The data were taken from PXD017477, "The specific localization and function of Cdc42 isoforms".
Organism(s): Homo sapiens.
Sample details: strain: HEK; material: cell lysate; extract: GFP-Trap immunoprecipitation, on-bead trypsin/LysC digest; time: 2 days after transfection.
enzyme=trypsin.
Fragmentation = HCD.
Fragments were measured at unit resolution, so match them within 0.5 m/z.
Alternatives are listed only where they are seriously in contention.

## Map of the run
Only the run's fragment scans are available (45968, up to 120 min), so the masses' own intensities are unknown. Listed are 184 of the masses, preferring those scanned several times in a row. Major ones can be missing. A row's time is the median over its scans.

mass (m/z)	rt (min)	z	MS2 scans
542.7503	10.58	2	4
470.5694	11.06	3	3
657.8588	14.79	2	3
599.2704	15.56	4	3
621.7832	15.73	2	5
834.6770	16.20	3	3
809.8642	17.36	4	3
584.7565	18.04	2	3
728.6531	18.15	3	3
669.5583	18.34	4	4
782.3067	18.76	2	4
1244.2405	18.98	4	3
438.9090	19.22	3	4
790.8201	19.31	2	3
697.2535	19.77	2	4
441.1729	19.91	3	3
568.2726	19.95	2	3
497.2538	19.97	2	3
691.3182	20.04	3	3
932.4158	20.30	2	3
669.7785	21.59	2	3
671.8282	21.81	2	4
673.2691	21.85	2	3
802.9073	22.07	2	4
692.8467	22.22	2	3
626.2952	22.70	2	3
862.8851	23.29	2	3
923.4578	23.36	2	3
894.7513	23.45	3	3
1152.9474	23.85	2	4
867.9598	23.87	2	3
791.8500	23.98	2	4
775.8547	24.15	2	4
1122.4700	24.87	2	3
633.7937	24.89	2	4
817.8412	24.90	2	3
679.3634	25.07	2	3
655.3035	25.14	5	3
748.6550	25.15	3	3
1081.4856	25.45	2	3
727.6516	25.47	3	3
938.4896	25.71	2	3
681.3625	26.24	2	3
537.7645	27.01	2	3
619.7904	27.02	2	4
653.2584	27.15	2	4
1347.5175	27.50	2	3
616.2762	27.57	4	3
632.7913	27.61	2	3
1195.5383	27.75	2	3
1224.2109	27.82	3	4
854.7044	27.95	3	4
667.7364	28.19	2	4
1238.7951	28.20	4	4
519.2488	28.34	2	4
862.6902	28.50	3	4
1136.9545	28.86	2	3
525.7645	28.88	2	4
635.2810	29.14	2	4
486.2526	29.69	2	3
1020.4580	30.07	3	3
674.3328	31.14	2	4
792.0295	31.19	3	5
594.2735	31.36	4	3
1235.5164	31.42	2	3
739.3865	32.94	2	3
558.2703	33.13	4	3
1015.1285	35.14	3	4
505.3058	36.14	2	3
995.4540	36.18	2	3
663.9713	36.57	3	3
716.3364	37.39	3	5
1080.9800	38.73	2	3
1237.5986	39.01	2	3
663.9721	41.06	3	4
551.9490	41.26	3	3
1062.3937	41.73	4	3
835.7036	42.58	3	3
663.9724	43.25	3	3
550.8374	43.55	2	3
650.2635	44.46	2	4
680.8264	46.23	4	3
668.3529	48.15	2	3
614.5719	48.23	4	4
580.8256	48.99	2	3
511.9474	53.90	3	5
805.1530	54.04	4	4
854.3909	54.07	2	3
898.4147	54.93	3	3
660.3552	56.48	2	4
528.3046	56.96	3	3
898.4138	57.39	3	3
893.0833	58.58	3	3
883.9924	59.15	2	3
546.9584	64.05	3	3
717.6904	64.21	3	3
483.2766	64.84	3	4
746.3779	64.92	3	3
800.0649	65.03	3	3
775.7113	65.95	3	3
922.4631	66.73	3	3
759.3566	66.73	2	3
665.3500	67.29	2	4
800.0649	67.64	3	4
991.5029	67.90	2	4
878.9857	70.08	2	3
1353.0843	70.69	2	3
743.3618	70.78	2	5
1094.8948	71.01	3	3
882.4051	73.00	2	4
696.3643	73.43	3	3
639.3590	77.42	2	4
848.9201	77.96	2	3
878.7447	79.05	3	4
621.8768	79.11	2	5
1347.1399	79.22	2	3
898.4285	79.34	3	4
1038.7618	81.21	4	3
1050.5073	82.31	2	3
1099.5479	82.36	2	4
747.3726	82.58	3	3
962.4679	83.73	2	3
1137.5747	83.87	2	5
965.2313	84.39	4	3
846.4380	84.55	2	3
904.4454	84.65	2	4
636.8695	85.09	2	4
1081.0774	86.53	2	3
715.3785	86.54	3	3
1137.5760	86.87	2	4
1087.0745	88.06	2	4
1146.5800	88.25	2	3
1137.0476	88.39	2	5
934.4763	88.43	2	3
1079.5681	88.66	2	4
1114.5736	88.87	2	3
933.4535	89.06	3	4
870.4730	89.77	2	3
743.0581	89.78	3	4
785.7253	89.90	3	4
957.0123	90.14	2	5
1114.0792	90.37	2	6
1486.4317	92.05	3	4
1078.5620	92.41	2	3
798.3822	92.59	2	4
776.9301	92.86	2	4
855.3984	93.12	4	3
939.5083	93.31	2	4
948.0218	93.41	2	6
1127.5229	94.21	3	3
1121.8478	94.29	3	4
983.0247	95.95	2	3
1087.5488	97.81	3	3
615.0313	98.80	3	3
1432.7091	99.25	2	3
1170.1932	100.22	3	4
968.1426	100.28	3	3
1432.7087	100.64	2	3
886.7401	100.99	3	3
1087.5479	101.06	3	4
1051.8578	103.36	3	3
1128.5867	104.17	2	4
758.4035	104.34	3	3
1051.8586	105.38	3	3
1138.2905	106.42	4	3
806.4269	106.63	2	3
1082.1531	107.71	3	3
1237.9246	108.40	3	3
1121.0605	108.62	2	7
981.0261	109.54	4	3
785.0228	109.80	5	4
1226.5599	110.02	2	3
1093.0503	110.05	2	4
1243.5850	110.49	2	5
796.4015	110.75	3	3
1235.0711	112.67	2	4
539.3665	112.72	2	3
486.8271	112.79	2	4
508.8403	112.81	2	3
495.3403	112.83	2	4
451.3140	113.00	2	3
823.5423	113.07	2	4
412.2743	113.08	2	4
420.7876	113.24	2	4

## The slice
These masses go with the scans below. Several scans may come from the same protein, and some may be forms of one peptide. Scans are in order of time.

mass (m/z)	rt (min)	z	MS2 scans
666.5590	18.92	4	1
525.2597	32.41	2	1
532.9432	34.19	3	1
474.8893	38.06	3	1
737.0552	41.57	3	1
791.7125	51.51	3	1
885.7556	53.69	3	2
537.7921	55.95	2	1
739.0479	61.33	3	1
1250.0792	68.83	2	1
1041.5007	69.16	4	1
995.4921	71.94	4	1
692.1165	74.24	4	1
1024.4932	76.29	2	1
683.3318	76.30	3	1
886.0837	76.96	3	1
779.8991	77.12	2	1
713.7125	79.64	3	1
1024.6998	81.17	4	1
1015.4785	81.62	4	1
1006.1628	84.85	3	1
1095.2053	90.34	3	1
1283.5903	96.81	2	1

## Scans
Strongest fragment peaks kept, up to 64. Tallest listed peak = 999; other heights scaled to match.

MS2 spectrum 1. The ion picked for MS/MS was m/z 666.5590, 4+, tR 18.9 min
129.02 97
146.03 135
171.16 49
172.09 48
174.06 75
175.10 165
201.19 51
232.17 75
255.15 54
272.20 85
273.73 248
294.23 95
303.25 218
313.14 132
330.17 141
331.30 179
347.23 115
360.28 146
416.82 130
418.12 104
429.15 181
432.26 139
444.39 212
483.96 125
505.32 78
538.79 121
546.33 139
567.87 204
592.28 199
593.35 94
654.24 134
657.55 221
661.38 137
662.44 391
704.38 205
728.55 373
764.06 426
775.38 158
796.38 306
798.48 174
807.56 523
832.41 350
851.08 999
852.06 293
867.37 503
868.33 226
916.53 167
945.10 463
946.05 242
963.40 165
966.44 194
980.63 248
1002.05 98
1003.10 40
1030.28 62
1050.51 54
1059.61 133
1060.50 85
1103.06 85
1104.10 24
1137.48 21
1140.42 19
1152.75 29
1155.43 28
Rank 1: SALSSASGPDSGIESASVEDQAAQ(deam)GAGGR
Estimated probability: 0.55
Other candidates: SALSSASGPDSGIESASVEDQAAQGAGGR selected as M+1 [0.10]
The extra dalton could be deamidation or an isotope peak.
Peak labels, taking the likeliest candidate: 175.10 is y1+, 232.17 is y2+, 255.15 is b3-NH3+, 272.20 is b3+, 273.73 is y6++, 360.28 is y4+, 546.33 is y6+, 661.38 is b8+, 662.44 is precursor-H2O++++, 798.48 is y9-H2O+, 867.37 is b19++, 1002.05 is y21++, 1030.28 is y22++, 1050.51 is b23-H2O++, 1059.61 is b23++, 1152.75 is b25++

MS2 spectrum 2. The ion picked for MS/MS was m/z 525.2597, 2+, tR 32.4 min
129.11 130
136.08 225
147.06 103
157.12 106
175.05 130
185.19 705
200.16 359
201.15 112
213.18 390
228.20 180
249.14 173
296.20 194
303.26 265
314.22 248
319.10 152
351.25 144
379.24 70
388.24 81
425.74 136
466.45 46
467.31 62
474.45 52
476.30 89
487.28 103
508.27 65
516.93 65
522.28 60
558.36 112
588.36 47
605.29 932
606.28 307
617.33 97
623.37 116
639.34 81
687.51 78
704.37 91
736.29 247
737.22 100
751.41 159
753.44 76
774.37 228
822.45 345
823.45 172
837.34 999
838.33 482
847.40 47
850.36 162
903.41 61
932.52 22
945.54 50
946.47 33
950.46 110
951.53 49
Rank 1: VLTMPETCR
Estimated probability: 0.90
Other candidates: none found
Peak labels: 157.12 is y1-H2O+, 175.05 is y1+, 185.19 is a2+, 213.18 is b2+, 296.20 is b3-H2O+, 303.26 is y5++, 314.22 is b3+, 379.24 is y3+, 508.27 is y4+, 588.36 is y5-NH3+, 605.29 is y5+, 606.28 is y5+ M+1, 736.29 is y6+, 737.22 is y6+ M+1, 837.34 is y7+, 838.33 is y7+ M+1, 847.40 is a8+, 932.52 is y8-H2O+, 950.46 is y8+, 951.53 is y8+ M+1

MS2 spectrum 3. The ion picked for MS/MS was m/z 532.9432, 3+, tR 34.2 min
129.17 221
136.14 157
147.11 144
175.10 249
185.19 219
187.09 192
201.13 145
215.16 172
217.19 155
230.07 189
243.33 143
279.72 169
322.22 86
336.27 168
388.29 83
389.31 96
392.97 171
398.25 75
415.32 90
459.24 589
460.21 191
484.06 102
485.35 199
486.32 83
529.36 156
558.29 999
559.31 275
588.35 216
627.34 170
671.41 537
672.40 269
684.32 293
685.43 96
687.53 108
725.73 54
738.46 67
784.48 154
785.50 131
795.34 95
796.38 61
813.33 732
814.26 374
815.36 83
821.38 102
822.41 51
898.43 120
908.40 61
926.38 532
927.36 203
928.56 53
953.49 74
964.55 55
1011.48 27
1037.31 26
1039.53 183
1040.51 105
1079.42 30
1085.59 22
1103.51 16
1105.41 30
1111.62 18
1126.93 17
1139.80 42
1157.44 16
Rank 1: EREPDGELLVHRF
Estimated probability: 0.99
Other candidates: none found
Peak labels: 279.72 is y4++, 322.22 is y2+, 336.27 is y5++, 392.97 is y6++, 415.32 is b3+, 459.24 is y3+, 460.21 is y3+ M+1, 558.29 is y4+, 559.31 is y4+ M+1, 627.34 is b5+, 671.41 is y5+, 672.40 is y5+ M+1, 684.32 is b6+, 685.43 is b6+ M+1, 784.48 is y6+, 795.34 is b7-H2O+, 796.38 is b7-H2O+ M+1, 813.33 is b7+, 814.26 is b7+ M+1, 908.40 is b8-H2O+, 926.38 is b8+, 927.36 is b8+ M+1, 953.49 is y8-NH3+, 1011.48 is a9+, 1039.53 is b9+, 1040.51 is b9+ M+1, 1085.59 is y9+

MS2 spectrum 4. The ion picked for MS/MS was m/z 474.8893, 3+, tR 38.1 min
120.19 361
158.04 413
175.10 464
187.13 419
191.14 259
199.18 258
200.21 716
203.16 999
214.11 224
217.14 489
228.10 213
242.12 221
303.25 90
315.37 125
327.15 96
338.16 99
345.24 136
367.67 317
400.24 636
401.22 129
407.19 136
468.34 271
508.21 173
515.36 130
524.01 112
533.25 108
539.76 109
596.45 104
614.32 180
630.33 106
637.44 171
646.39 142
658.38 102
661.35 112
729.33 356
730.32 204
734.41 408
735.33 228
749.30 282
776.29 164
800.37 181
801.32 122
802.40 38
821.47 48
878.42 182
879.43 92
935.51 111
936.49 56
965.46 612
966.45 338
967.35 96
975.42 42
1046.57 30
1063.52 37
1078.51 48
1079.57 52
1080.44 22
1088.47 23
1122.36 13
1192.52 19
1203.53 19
Rank 1: MVNLSECMDPKR
Estimated probability: 0.90
Other candidates: none found
Peak labels: 158.04 is y1-NH3+, 175.10 is y1+, 203.16 is a2+, 303.25 is y2+, 327.15 is b3-H2O+, 338.16 is b6++, 345.24 is b3+, 400.24 is y3+, 401.22 is y3+ M+1, 515.36 is y4+, 539.76 is y9++, 637.44 is y11-H2O++, 646.39 is y5+ or y11++, 749.30 is y6+, 878.42 is y7+, 879.43 is y7+ M+1, 965.46 is y8+, 966.45 is y8+ M+1, 1078.51 is y9+, 1192.52 is y10+

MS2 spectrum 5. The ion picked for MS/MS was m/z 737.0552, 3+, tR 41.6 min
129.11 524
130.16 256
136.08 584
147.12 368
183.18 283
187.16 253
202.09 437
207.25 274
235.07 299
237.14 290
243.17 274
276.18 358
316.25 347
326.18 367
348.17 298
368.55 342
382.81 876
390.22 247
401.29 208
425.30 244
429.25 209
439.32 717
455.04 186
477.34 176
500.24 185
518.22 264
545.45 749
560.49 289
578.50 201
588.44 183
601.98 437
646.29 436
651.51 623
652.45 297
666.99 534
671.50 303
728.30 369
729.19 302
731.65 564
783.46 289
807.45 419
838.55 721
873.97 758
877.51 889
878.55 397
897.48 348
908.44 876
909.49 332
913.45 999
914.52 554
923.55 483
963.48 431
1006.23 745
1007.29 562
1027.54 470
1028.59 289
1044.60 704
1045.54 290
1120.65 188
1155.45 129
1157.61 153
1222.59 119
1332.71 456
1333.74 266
Rank 1: ENRNHLLPDIVTCVQSSRK
Estimated probability: 0.90
Other candidates: none found
Peak labels: 129.11 is y1-H2O+, 147.12 is y1+, 326.18 is b5++, 382.81 is b6++, 390.22 is y3+, 439.32 is b7++, 455.04 is y8++, 477.34 is y4+, 545.45 is b9++, 578.50 is b15+++, 601.98 is b10++, 651.51 is b11++, 666.99 is y12++, 807.45 is y7+, 877.51 is b7+, 878.55 is b7+ M+1, 908.44 is y8+, 909.49 is y8+ M+1, 1120.65 is y10+, 1332.71 is y12+, 1333.74 is y12+ M+1

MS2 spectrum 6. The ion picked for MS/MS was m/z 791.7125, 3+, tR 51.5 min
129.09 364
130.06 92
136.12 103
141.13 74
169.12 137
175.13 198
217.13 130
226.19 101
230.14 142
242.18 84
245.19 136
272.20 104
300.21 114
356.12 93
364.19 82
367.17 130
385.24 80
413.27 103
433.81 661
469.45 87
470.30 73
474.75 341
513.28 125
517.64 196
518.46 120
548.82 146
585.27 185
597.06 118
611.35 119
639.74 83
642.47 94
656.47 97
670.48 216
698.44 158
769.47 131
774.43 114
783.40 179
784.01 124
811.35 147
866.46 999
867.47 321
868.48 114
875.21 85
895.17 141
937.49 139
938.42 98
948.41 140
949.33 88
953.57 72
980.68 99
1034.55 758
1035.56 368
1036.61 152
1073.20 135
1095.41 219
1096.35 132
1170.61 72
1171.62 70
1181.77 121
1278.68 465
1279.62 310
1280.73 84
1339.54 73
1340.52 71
Rank 1: TQHCDPEHFPFPAPANAPLQR
Estimated probability: 0.90
Other candidates: none found
Peak labels: 175.13 is y1+, 230.14 is b2+, 367.17 is b3+, 385.24 is y7++, 433.81 is y8++, 469.45 is y9++, 474.75 is b8++, 513.28 is y4+, 585.27 is b5+, 597.06 is b10++ or y16+++, 639.74 is y12++, 670.48 is b11++, 698.44 is y6+, 769.47 is y7+, 811.35 is b7+, 866.46 is y8+, 867.47 is y8+ M+1, 895.17 is y16++, 937.49 is y9+, 938.42 is y9+ M+1, 948.41 is b8+, 949.33 is b8+ M+1, 1034.55 is y10+, 1035.56 is y10+ M+1, 1095.41 is b9+, 1096.35 is b9+ M+1, 1181.77 is y11+, 1278.68 is y12+, 1279.62 is y12+ M+1, 1339.54 is b11+, 1340.52 is b11+ M+1

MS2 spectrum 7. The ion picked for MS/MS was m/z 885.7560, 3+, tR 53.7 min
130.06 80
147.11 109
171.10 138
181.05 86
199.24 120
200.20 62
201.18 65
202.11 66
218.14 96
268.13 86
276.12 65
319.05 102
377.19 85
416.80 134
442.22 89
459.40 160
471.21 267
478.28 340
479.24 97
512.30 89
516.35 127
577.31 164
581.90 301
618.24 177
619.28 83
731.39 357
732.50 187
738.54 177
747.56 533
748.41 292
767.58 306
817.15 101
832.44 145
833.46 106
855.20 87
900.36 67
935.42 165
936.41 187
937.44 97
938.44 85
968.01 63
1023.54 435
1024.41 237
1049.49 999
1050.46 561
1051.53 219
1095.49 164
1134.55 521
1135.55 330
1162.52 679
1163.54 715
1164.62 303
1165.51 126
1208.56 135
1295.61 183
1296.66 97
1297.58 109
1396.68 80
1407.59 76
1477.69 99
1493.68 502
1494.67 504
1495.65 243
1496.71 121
Rank 1: RNAEFLTCNIPTSNASNNMVTTEK
Estimated probability: 0.90
Other candidates: none found
Peak labels: 130.06 is y1-NH3+, 147.11 is y1+, 276.12 is y2+, 377.19 is y3+, 416.80 is b7++, 471.21 is b4+, 478.28 is y4+, 479.24 is y4+ M+1, 512.30 is y9++, 577.31 is y5+, 581.90 is b10++, 618.24 is b5+, 619.28 is b5+ M+1, 731.39 is b6+, 732.50 is b6+ M+1, 738.54 is y14-H2O++, 747.56 is y14++, 817.15 is b15++, 832.44 is b7+, 935.42 is b8+, 936.41 is y8+, 937.44 is y8+ M+1, 1023.54 is y9+, 1024.41 is y9+ M+1, 1049.49 is b9+, 1050.46 is b9+ M+1, 1134.55 is a10+, 1162.52 is b10+, 1208.56 is y11+, 1295.61 is y12+, 1296.66 is y12+ M+1, 1396.68 is y13+, 1493.68 is y14+, 1494.67 is y14+ M+1

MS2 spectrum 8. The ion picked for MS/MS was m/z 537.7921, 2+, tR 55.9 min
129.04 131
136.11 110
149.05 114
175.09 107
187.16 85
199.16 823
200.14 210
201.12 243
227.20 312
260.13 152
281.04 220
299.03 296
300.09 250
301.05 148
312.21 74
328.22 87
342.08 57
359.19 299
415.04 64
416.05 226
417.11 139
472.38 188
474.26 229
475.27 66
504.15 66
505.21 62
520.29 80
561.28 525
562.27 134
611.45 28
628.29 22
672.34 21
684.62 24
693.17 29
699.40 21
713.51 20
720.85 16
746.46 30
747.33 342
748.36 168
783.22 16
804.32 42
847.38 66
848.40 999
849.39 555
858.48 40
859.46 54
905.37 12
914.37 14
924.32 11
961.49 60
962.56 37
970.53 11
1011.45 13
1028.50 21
Rank 1: LITWSPVCR
Estimated probability: 0.90
Other candidates: none found
Peak labels: 175.09 is y1+, 199.16 is a2+, 227.20 is b2+, 260.13 is y2-H2O+, 281.04 is y5++, 328.22 is b3+, 359.19 is y3-H2O+, 472.38 is y8-H2O++, 474.26 is y4+, 475.27 is y4+ M+1, 561.28 is y5+, 562.27 is y5+ M+1, 747.33 is y6+, 748.36 is y6+ M+1, 848.40 is y7+, 849.39 is y7+ M+1, 961.49 is y8+, 962.56 is y8+ M+1

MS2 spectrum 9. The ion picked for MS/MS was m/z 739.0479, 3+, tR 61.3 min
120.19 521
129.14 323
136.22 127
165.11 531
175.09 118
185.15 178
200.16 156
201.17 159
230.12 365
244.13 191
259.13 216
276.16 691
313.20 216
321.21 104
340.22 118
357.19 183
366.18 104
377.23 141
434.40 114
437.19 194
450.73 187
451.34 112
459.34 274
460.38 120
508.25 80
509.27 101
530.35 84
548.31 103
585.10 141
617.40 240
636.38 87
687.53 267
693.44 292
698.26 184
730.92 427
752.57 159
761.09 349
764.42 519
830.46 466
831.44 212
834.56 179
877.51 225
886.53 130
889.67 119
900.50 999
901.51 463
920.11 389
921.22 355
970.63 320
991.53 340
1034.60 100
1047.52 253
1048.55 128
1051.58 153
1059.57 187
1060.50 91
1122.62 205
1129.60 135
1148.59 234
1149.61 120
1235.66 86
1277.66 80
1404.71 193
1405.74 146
Rank 1: FQYCVAVGAQTFPSVSAPSKK
Estimated probability: 0.90
Other candidates: none found
Peak labels: 120.19 is imm F, 129.14 is y1-H2O+, 136.22 is imm Y, 230.12 is y4++, 259.13 is b2-NH3+, 276.16 is b2+, 450.73 is y9++, 459.34 is y4+, 530.35 is y5+, 585.10 is b11++, 617.40 is y6+, 752.57 is y15++, 834.56 is b16-H2O++, 900.50 is y9+, 901.51 is y9+ M+1, 970.63 is y19++, 1034.60 is y20++, 1047.52 is y10+, 1048.55 is y10+ M+1, 1148.59 is y11+, 1149.61 is y11+ M+1, 1404.71 is y14+, 1405.74 is y14+ M+1

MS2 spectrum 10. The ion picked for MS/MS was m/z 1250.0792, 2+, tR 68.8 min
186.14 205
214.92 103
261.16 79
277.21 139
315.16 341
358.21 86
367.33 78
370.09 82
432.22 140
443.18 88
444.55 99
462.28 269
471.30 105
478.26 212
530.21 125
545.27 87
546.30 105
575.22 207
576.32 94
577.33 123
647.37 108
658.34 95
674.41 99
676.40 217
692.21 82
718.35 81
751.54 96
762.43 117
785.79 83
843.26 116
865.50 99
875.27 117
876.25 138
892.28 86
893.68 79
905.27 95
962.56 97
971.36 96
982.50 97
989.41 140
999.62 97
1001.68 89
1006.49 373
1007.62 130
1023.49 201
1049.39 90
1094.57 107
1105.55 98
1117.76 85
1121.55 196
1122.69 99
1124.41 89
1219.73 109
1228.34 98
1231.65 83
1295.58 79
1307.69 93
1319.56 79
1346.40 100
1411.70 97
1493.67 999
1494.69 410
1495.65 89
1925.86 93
Relative to scan 7, the neutral mass is about 156.10 Da lighter. The peaks in common include scan 7's y4+, y5+, y9+, y12+ and y14+. Moved by the same mass: that scan's b4+ to 315.16 (b3+ here), b5+ to 462.28 (b4+ here), b6+ to 575.22 (b5+ here), b7+ to 676.40 (b6+ here), b10+ to 1006.49 (b9+ here).
Rank 1: NAEFLTCNIPTSNASNNMVTTEK
Estimated probability: 0.90
Other candidates: none found
Peak labels: 186.14 is b2+, 315.16 is b3+, 462.28 is b4+, 478.26 is y4+, 575.22 is b5+, 576.32 is b5+ M+1, 577.33 is y5+, 658.34 is b6-H2O+, 676.40 is b6+, 762.43 is b7-NH3+, 865.50 is a8+, 876.25 is b8-NH3+, 989.41 is b9-NH3+, 1006.49 is b9+, 1007.62 is b9+ M+1, 1023.49 is y9+, 1094.57 is y10+, 1295.58 is y12+, 1493.67 is y14+, 1494.69 is y14+ M+1

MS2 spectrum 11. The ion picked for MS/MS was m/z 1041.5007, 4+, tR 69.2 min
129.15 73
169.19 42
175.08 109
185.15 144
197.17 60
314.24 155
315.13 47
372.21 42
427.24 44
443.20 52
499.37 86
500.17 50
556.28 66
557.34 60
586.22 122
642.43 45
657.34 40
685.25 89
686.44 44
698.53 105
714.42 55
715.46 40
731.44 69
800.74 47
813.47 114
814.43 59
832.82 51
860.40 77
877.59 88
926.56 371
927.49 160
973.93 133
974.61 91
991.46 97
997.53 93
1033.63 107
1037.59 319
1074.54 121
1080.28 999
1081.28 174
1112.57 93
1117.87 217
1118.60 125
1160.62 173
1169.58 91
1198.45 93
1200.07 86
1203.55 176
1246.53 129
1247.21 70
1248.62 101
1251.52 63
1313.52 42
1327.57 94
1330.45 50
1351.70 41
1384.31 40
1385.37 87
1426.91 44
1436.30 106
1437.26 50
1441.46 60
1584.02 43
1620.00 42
Rank 1: LAELEEKLPVAVNEQTGNGERDEMDLLGDHEENLAER
Estimated probability: 0.99
Other candidates: none found
Peak labels: 175.08 is y1+, 185.15 is b2+, 314.24 is b3+, 427.24 is b4+, 499.37 is y8++, 556.28 is b5+, 657.34 is a6+, 685.25 is b6+, 686.44 is b6+ M+1, 698.53 is y12++, 714.42 is y6-NH3+, 731.44 is y6+, 800.74 is y21+++, 813.47 is b7+, 814.43 is b7+ M+1, 860.40 is y7+, 926.56 is b8+, 927.49 is b8+ M+1, 997.53 is y8+, 1080.28 is y29+++, 1112.57 is y9+, 1117.87 is y30+++, 1160.62 is y31+++, 1169.58 is y10+, 1200.07 is y21++, 1203.55 is y32+++, 1246.53 is y33+++, 1436.30 is y25++, 1441.46 is b26++, 1584.02 is b29++

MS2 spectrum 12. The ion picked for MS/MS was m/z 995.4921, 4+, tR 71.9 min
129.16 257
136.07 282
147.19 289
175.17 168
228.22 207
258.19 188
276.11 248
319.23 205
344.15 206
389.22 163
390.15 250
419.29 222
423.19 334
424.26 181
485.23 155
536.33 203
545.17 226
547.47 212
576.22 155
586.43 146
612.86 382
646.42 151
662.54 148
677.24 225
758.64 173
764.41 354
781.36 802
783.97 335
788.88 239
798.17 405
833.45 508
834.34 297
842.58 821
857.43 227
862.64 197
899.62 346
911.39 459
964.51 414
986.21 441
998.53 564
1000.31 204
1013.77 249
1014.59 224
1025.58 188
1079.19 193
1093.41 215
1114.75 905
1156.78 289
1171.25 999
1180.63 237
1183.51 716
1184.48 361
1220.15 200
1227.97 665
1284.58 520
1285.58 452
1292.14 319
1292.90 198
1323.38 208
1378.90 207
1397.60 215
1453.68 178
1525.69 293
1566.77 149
Rank 1: IRSTSTPNVHMVSTTAPMDSNLIQLTGQSFSTDAAGSR
Estimated probability: 0.99
Other candidates: none found
Peak labels: 136.07 is b2++, 175.17 is y1+, 319.23 is y3+, 390.15 is y4+, 545.17 is b5+, 547.47 is b10++, 576.22 is y6+, 612.86 is b11++, 646.42 is b6+, 662.54 is b12++, 677.24 is y7+, 764.41 is y8+, 781.36 is b22+++, 842.58 is b16++, 857.43 is b8+, 911.39 is y9+, 998.53 is y10+, 1025.58 is y20-H2O++, 1093.41 is b10+, 1114.75 is b21++, 1171.25 is b22++, 1183.51 is y12+, 1184.48 is y12+ M+1, 1227.97 is b23++, 1284.58 is y13+, 1285.58 is y13+ M+1, 1397.60 is y14+, 1525.69 is y15+

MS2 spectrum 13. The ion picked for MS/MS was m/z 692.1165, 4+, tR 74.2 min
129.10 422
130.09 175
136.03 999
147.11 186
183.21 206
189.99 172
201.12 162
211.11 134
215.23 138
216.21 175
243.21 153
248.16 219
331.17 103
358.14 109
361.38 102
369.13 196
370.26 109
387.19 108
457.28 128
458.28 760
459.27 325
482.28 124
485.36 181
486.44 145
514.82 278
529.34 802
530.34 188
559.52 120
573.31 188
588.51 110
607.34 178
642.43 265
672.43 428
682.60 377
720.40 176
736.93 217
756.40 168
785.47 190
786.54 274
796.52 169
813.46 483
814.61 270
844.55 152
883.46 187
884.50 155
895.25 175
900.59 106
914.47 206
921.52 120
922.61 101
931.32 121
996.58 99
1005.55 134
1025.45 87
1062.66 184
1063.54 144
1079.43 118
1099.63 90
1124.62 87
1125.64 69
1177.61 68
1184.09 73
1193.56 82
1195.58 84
Rank 1: SKDIEVLEGKPIYVDCYGNLAPLTK
Estimated probability: 0.90
Other candidates: none found
Peak labels: 129.10 is y1-H2O+, 136.03 is imm Y, 147.11 is y1+, 216.21 is b2+, 248.16 is y2+, 331.17 is b3+, 361.38 is y3+, 458.28 is y4+, 459.27 is y4+ M+1, 529.34 is y5+, 530.34 is y5+ M+1, 573.31 is b5+, 642.43 is y6+, 672.43 is b6+, 736.93 is b13++, 756.40 is y7+, 785.47 is b7+ or y14++, 786.54 is b14++, 813.46 is y8+, 814.61 is y8+ M+1, 914.47 is b8+, 996.58 is b18-H2O++, 1005.55 is b18++, 1062.66 is b19++, 1079.43 is y10+, 1099.63 is b10+, 1177.61 is y11-NH3+

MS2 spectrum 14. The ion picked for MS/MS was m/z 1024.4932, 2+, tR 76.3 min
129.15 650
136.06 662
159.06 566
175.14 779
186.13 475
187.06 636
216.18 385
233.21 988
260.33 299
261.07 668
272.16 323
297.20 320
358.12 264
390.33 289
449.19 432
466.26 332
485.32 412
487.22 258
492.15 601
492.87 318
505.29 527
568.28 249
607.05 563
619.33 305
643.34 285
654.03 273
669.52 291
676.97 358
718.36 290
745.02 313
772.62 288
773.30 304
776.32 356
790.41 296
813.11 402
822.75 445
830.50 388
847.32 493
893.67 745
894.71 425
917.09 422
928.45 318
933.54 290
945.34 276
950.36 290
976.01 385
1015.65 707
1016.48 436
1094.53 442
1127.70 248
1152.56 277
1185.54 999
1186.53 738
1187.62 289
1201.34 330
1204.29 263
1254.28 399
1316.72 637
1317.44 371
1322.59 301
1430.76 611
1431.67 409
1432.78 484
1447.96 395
Rank 1: FIEDLNMYEASKDGLFR
Estimated probability: 0.99
Other candidates: none found
Peak labels: 136.06 is imm Y, 175.14 is y1+, 233.21 is a2+, 261.07 is b2+, 390.33 is b3+, 487.22 is b4-H2O+, 492.15 is y4+, 505.29 is b4+, 718.36 is y6-NH3+, 772.62 is y13++, 893.67 is y8+, 894.71 is y8+ M+1, 1015.65 is precursor-H2O++, 1185.54 is y10+, 1186.53 is y10+ M+1, 1316.72 is y11+, 1430.76 is y12+, 1431.67 is y12+ M+1

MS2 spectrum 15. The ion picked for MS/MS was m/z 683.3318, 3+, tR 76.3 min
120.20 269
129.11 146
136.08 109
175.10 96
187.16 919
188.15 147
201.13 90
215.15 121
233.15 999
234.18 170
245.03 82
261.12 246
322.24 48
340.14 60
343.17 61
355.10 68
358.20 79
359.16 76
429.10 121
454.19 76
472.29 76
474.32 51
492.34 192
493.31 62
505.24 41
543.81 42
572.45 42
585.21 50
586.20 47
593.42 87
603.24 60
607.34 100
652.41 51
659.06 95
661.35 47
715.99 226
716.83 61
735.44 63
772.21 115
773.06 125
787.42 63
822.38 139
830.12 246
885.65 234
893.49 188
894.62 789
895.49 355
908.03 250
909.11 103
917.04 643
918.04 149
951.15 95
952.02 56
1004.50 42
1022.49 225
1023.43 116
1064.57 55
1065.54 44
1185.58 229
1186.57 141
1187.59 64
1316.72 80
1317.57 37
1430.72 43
Same neutral mass as scan 14, at another charge and at about the same time. Shared peaks include that scan's b4+, y1+, y4+, y8+, y10+, y11+, y12+ and y13++.
Rank 1: FIEDLNMYEASKDGLFR
Estimated probability: 0.99
Other candidates: none found
Peak labels: 136.08 is imm Y, 175.10 is y1+, 233.15 is a2+, 261.12 is b2+, 322.24 is y2+, 474.32 is y4-H2O+, 492.34 is y4+, 493.31 is y4+ M+1, 505.24 is b4+, 593.42 is y10++, 607.34 is y5+, 659.06 is y11++, 715.99 is y12++, 735.44 is y6+, 772.21 is y13++, 822.38 is y7+, 830.12 is y14++, 893.49 is y8+, 894.62 is y15++, 951.15 is y16++, 1004.50 is y9-H2O+, 1022.49 is y9+, 1023.43 is y9+ M+1, 1185.58 is y10+, 1186.57 is y10+ M+1, 1316.72 is y11+, 1317.57 is y11+ M+1, 1430.72 is y12+

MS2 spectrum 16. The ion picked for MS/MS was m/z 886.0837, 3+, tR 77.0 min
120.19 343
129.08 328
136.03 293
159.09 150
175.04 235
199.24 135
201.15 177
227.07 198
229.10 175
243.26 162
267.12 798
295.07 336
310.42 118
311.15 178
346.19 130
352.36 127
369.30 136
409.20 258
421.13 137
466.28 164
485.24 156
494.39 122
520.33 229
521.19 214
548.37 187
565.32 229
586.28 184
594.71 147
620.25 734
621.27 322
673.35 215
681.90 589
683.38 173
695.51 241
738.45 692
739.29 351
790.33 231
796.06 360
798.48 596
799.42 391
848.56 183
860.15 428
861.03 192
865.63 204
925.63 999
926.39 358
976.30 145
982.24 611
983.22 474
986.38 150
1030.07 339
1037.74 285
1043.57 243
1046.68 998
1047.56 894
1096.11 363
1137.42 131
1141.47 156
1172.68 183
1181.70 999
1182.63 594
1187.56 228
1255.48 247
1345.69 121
Rank 1: FFGNVELMQDLPPASSSCPSMSRR
Estimated probability: 0.90
Other candidates: none found
Peak labels: 120.19 is imm F, 175.04 is y1+, 267.12 is a2+, 295.07 is b2+, 352.36 is b3+, 466.28 is b4+, 565.32 is b5+, 681.90 is y13++, 738.45 is y14++, 790.33 is b7-NH3+, 796.06 is y15++, 860.15 is y16++, 925.63 is y17++, 982.24 is y18++, 1046.68 is y19++, 1096.11 is y20++, 1172.68 is y22-H2O++, 1181.70 is y22++ or b10+, 1255.48 is y23++

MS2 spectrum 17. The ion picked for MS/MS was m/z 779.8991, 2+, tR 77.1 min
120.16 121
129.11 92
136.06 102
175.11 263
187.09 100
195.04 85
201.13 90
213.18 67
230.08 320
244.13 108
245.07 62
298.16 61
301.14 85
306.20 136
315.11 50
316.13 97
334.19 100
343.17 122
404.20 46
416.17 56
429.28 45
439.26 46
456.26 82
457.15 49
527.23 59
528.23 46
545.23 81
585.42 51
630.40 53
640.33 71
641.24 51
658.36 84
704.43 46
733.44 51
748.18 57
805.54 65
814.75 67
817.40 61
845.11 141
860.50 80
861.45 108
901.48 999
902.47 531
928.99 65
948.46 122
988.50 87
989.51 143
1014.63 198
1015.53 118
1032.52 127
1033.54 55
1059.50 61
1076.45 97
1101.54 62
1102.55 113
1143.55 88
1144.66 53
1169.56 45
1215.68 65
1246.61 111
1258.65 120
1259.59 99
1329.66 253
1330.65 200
Rank 1: TQADELPACLLSAAR
Estimated probability: 0.90
Other candidates: none found
Peak labels: 175.11 is y1+, 213.18 is b2-NH3+, 230.08 is b2+, 301.14 is b3+, 404.20 is y4+, 416.17 is b4+, 527.23 is b5-H2O+, 545.23 is b5+, 640.33 is b6-H2O+, 658.36 is b6+, 733.44 is y7+, 901.48 is y9+, 902.47 is y9+ M+1, 1014.63 is y10+, 1015.53 is y10+ M+1, 1143.55 is y11+, 1144.66 is y11+ M+1, 1258.65 is y12+, 1259.59 is y12+ M+1, 1329.66 is y13+, 1330.65 is y13+ M+1

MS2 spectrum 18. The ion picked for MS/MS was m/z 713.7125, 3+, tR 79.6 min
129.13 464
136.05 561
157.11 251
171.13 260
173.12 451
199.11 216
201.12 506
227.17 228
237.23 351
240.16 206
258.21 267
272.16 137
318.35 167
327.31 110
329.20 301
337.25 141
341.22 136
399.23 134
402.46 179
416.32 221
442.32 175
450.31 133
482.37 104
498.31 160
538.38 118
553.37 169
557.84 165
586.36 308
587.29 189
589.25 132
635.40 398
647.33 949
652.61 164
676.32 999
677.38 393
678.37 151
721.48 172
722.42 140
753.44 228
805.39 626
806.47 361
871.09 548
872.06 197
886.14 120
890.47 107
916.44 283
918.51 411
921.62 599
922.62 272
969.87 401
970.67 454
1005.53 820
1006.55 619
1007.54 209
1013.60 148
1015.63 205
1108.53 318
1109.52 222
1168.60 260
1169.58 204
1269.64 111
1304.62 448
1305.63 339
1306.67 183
Rank 1: LSPTSLVHPVMSTLPELSCK
Estimated probability: 0.90
Other candidates: none found
Peak labels: 129.13 is y1-H2O+, 173.12 is a2+, 201.12 is b2+, 337.25 is y3+, 399.23 is b4+, 450.31 is y4+, 647.33 is y18+++, 676.32 is y6+, 677.38 is y6+ M+1, 721.48 is y13++, 871.09 is y16++, 890.47 is y8+, 921.62 is y17++, 969.87 is y18++, 1013.60 is y19++ or b10-H2O+, 1108.53 is y10+, 1109.52 is y10+ M+1, 1304.62 is y12+, 1305.63 is y12+ M+1

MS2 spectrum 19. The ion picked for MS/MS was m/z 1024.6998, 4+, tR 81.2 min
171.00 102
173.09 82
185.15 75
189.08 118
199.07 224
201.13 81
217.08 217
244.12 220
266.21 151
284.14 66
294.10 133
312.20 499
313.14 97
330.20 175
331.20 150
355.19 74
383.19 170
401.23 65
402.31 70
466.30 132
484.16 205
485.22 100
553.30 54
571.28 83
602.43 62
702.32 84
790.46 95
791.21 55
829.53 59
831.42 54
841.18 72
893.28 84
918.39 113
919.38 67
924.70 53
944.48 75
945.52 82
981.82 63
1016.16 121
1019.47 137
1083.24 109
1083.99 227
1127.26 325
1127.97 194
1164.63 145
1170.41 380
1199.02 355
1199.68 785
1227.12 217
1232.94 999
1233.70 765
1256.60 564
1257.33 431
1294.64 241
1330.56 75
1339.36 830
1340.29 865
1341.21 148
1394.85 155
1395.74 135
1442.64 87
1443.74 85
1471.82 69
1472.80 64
Rank 1: unidentified

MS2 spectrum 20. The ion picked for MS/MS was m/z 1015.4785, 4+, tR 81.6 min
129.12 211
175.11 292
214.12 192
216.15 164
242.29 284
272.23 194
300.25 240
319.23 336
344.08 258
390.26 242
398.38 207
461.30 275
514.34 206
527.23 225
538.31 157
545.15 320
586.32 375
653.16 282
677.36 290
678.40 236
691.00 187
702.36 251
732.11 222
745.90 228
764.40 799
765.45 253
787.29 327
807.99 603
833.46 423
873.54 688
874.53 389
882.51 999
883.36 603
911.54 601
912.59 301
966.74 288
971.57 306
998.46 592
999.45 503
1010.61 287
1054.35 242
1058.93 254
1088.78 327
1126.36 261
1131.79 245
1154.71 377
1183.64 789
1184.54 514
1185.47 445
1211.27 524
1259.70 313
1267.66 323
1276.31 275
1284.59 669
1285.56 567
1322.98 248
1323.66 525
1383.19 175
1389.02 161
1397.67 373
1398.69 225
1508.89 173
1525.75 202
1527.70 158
Against scan 12, the neutral mass is about 79.95 Da heavier. Shared peaks include that scan's y7+, y8+, y9+, y10+, y12+, y13+, y14+ and y15+. Moved by the same mass, divided by the ion's charge: scan 12's b12++ to 702.36, b21++ to 1154.71, b22++ to 1211.27, b22+++ to 807.99, b23++ to 1267.66.
Rank 1: IRSTST(ph)PNVHMVSTTAPMDSNLIQLTGQSFSTDAAGSR
Estimated probability: 0.70
Other candidates: IRSTS(ph)TPNVHMVSTTAPMDSNLIQLTGQSFSTDAAGSR [0.15]
These differ only in where the modification sits.
Peak labels, taking the likeliest candidate: 175.11 is y1+, 242.29 is a2+, 319.23 is y3+, 390.26 is y4+, 461.30 is y5+, 527.23 is b5-H2O+, 538.31 is b10-H3PO4++, 653.16 is b11++ or b12-H3PO4++, 677.36 is y7+, 702.36 is b12++, 732.11 is b20+++, 745.90 is b13++, 764.40 is y8+, 765.45 is y8+ M+1, 807.99 is b22+++, 833.46 is b16-H3PO4++, 911.54 is y9+, 912.59 is y9+ M+1, 998.46 is y10+, 1054.35 is b19++, 1154.71 is b21++, 1183.64 is y12+, 1184.54 is y12+ M+1, 1211.27 is b22++, 1267.66 is b23++, 1276.31 is y25-H2O++, 1284.59 is y13+, 1285.56 is y13+ M+1, 1397.67 is y14+, 1398.69 is y14+ M+1, 1525.75 is y15+

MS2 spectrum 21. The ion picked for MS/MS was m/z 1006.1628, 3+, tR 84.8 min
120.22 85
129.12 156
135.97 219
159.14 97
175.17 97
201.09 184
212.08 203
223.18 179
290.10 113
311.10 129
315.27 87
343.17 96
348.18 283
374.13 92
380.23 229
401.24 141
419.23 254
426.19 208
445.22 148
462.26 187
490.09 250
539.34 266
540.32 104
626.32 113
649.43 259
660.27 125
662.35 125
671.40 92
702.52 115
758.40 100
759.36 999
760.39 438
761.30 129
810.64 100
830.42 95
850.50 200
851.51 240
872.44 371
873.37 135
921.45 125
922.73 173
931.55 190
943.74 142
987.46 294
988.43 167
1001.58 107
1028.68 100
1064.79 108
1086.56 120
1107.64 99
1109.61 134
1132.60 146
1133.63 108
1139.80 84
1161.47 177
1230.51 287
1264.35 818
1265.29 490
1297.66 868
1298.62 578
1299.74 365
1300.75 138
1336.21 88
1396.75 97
Rank 1: AEFAAPSTDAPDKGYVVPNVDLPPLCSSR
Estimated probability: 0.90
Other candidates: none found
Peak labels: 120.22 is imm F, 135.97 is imm Y, 175.17 is y1+ or y3++, 201.09 is b2+, 348.18 is b3+, 380.23 is y7++, 401.24 is b4-H2O+, 419.23 is b4+, 462.26 is a5+, 490.09 is b5+, 649.43 is y12++, 662.35 is y6+, 759.36 is y7+, 760.39 is y7+ M+1, 830.42 is y15++, 851.51 is b17-H2O++, 872.44 is y8+, 873.37 is y8+ M+1, 922.73 is y17++, 987.46 is y9+, 988.43 is y9+ M+1, 1028.68 is y19++, 1086.56 is y10+, 1264.35 is y24++, 1297.66 is y12+, 1298.62 is y12+ M+1, 1396.75 is y13+

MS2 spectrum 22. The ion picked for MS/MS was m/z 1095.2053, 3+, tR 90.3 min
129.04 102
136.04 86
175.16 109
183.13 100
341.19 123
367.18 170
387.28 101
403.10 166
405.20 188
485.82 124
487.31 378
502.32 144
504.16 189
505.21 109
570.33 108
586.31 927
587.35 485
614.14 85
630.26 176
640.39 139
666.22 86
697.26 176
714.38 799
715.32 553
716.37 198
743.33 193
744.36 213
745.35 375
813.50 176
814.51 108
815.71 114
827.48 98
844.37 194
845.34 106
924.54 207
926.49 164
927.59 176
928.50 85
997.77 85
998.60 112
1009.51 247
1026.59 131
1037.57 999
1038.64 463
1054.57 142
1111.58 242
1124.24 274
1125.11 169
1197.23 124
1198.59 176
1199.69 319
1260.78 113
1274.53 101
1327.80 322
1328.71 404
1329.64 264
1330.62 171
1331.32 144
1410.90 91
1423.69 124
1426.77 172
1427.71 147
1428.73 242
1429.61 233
Rank 1: RVVLGDGVQLPPGDYSTTPGGTLFSTT(ph)PGGTR
Estimated probability: 0.70
Other candidates: RVVLGDGVQLPPGDYSTTPGGTLFS(ph)TTPGGTR [0.20]; RVVLGDGVQLPPGDYSTTPGGTLFST(ph)TPGGTR [0.05]
These differ only in where the modification sits.
Peak labels, taking the likeliest candidate: 129.04 is a1+ or b2++, 136.04 is imm Y, 175.16 is y1+, 487.31 is y5+, 502.32 is y9++, 570.33 is y6-H3PO4+, 640.39 is b6+, 697.26 is b7+, 815.71 is y16++, 827.48 is b16++, 924.54 is b9+, 998.60 is y19++, 1037.57 is b10+, 1038.64 is b10+ M+1, 1124.24 is y22++, 1260.78 is a13+, 1274.53 is y12+, 1331.32 is y27-H3PO4++ or y13+, 1428.73 is y14+, 1429.61 is y14+ M+1

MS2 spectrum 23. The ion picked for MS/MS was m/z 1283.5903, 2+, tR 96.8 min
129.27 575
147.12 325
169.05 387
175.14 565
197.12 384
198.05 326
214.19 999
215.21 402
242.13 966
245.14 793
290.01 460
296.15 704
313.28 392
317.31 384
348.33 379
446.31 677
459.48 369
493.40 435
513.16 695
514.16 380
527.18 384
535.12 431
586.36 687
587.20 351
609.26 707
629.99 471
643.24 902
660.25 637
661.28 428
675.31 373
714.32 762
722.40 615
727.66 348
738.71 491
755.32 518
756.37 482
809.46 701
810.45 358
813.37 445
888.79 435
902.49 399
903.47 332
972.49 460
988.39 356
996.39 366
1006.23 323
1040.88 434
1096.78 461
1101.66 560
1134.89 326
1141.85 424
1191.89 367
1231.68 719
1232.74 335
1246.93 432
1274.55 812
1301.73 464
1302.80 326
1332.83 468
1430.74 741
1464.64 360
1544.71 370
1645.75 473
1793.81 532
Rank 1: QIACDELFTNEAEEYSLYEAVK selected as M+1
Estimated probability: 0.90
Other candidates: none found
Peak labels: 147.12 is y1+, 214.19 is a2+, 242.13 is b2+, 296.15 is b3-NH3+, 313.28 is b3+, 317.31 is y3+, 446.31 is y4+, 609.26 is y5+, 643.24 is b6-NH3+, 660.25 is b6+, 722.40 is y6+, 755.32 is b7-H2O+, 809.46 is y7+, 810.45 is y7+ M+1, 972.49 is y8+, 1101.66 is y9+, 1301.73 is y11+, 1302.80 is y11+ M+1, 1430.74 is y12+, 1464.64 is b13+, 1544.71 is y13+, 1645.75 is y14+

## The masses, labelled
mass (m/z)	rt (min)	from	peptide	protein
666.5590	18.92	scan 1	SALSSASGPDSGIESASVEDQAAQ(deam)GAGGR (uncertain)	KIF7, if the peptide is right
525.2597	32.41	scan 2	VLTMPETCR	PSMD1
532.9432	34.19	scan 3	EREPDGELLVHRF	OTUD7B
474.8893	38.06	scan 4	MVNLSECMDPKR	ATG7
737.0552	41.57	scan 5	ENRNHLLPDIVTCVQSSRK	NTPCR
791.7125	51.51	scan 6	TQHCDPEHFPFPAPANAPLQR	ARAF
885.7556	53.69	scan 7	RNAEFLTCNIPTSNASNNMVTTEK	ADAR
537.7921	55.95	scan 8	LITWSPVCR	GPX1
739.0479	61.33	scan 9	FQYCVAVGAQTFPSVSAPSKK	ADAR
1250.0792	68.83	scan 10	NAEFLTCNIPTSNASNNMVTTEK	ADAR
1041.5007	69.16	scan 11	LAELEEKLPVAVNEQTGNGERDEMDLLGDHEENLAER	PATL1
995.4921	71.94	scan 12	IRSTSTPNVHMVSTTAPMDSNLIQLTGQSFSTDAAGSR	ARAF
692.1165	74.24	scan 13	SKDIEVLEGKPIYVDCYGNLAPLTK	ANK3
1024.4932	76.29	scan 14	FIEDLNMYEASKDGLFR	LIMD1
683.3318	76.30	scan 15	FIEDLNMYEASKDGLFR	LIMD1
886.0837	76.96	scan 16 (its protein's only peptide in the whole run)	FFGNVELMQDLPPASSSCPSMSRR	C1orf174 (rests on one peptide)
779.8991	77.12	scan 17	TQADELPACLLSAAR	ARAF
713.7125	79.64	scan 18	LSPTSLVHPVMSTLPELSCK	LIMD1
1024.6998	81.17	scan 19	unknown	-
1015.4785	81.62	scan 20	IRSTST(ph)PNVHMVSTTAPMDSNLIQLTGQSFSTDAAGSR (site uncertain)	ARAF
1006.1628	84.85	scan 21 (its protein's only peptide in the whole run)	AEFAAPSTDAPDKGYVVPNVDLPPLCSSR	EXOSC8 (rests on one peptide)
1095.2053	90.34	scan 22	RVVLGDGVQLPPGDYSTTPGGTLFSTT(ph)PGGTR (site uncertain)	EIF4EBP1
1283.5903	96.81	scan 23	QIACDELFTNEAEEYSLYEAVK selected as M+1	OTULIN

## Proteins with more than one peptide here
- Scans 6, 12, 17 and 20: 3 peptides of Serine/threonine-protein kinase A-Raf (ARAF, P10398). These scans cover residues 189-247 and 589-603 of its 606 residues.
- Scans 7, 9 and 10: 3 peptides of Double-stranded RNA-specific adenosine deaminase (ADAR, P55265). These scans cover residues 385-408 and 646-666 of its 1226 residues.
- Scans 14, 15 and 18: 2 peptides of LIM domain-containing protein 1 (LIMD1, Q9UGP4). These scans cover residues 14-30 and 383-402 of its 676 residues.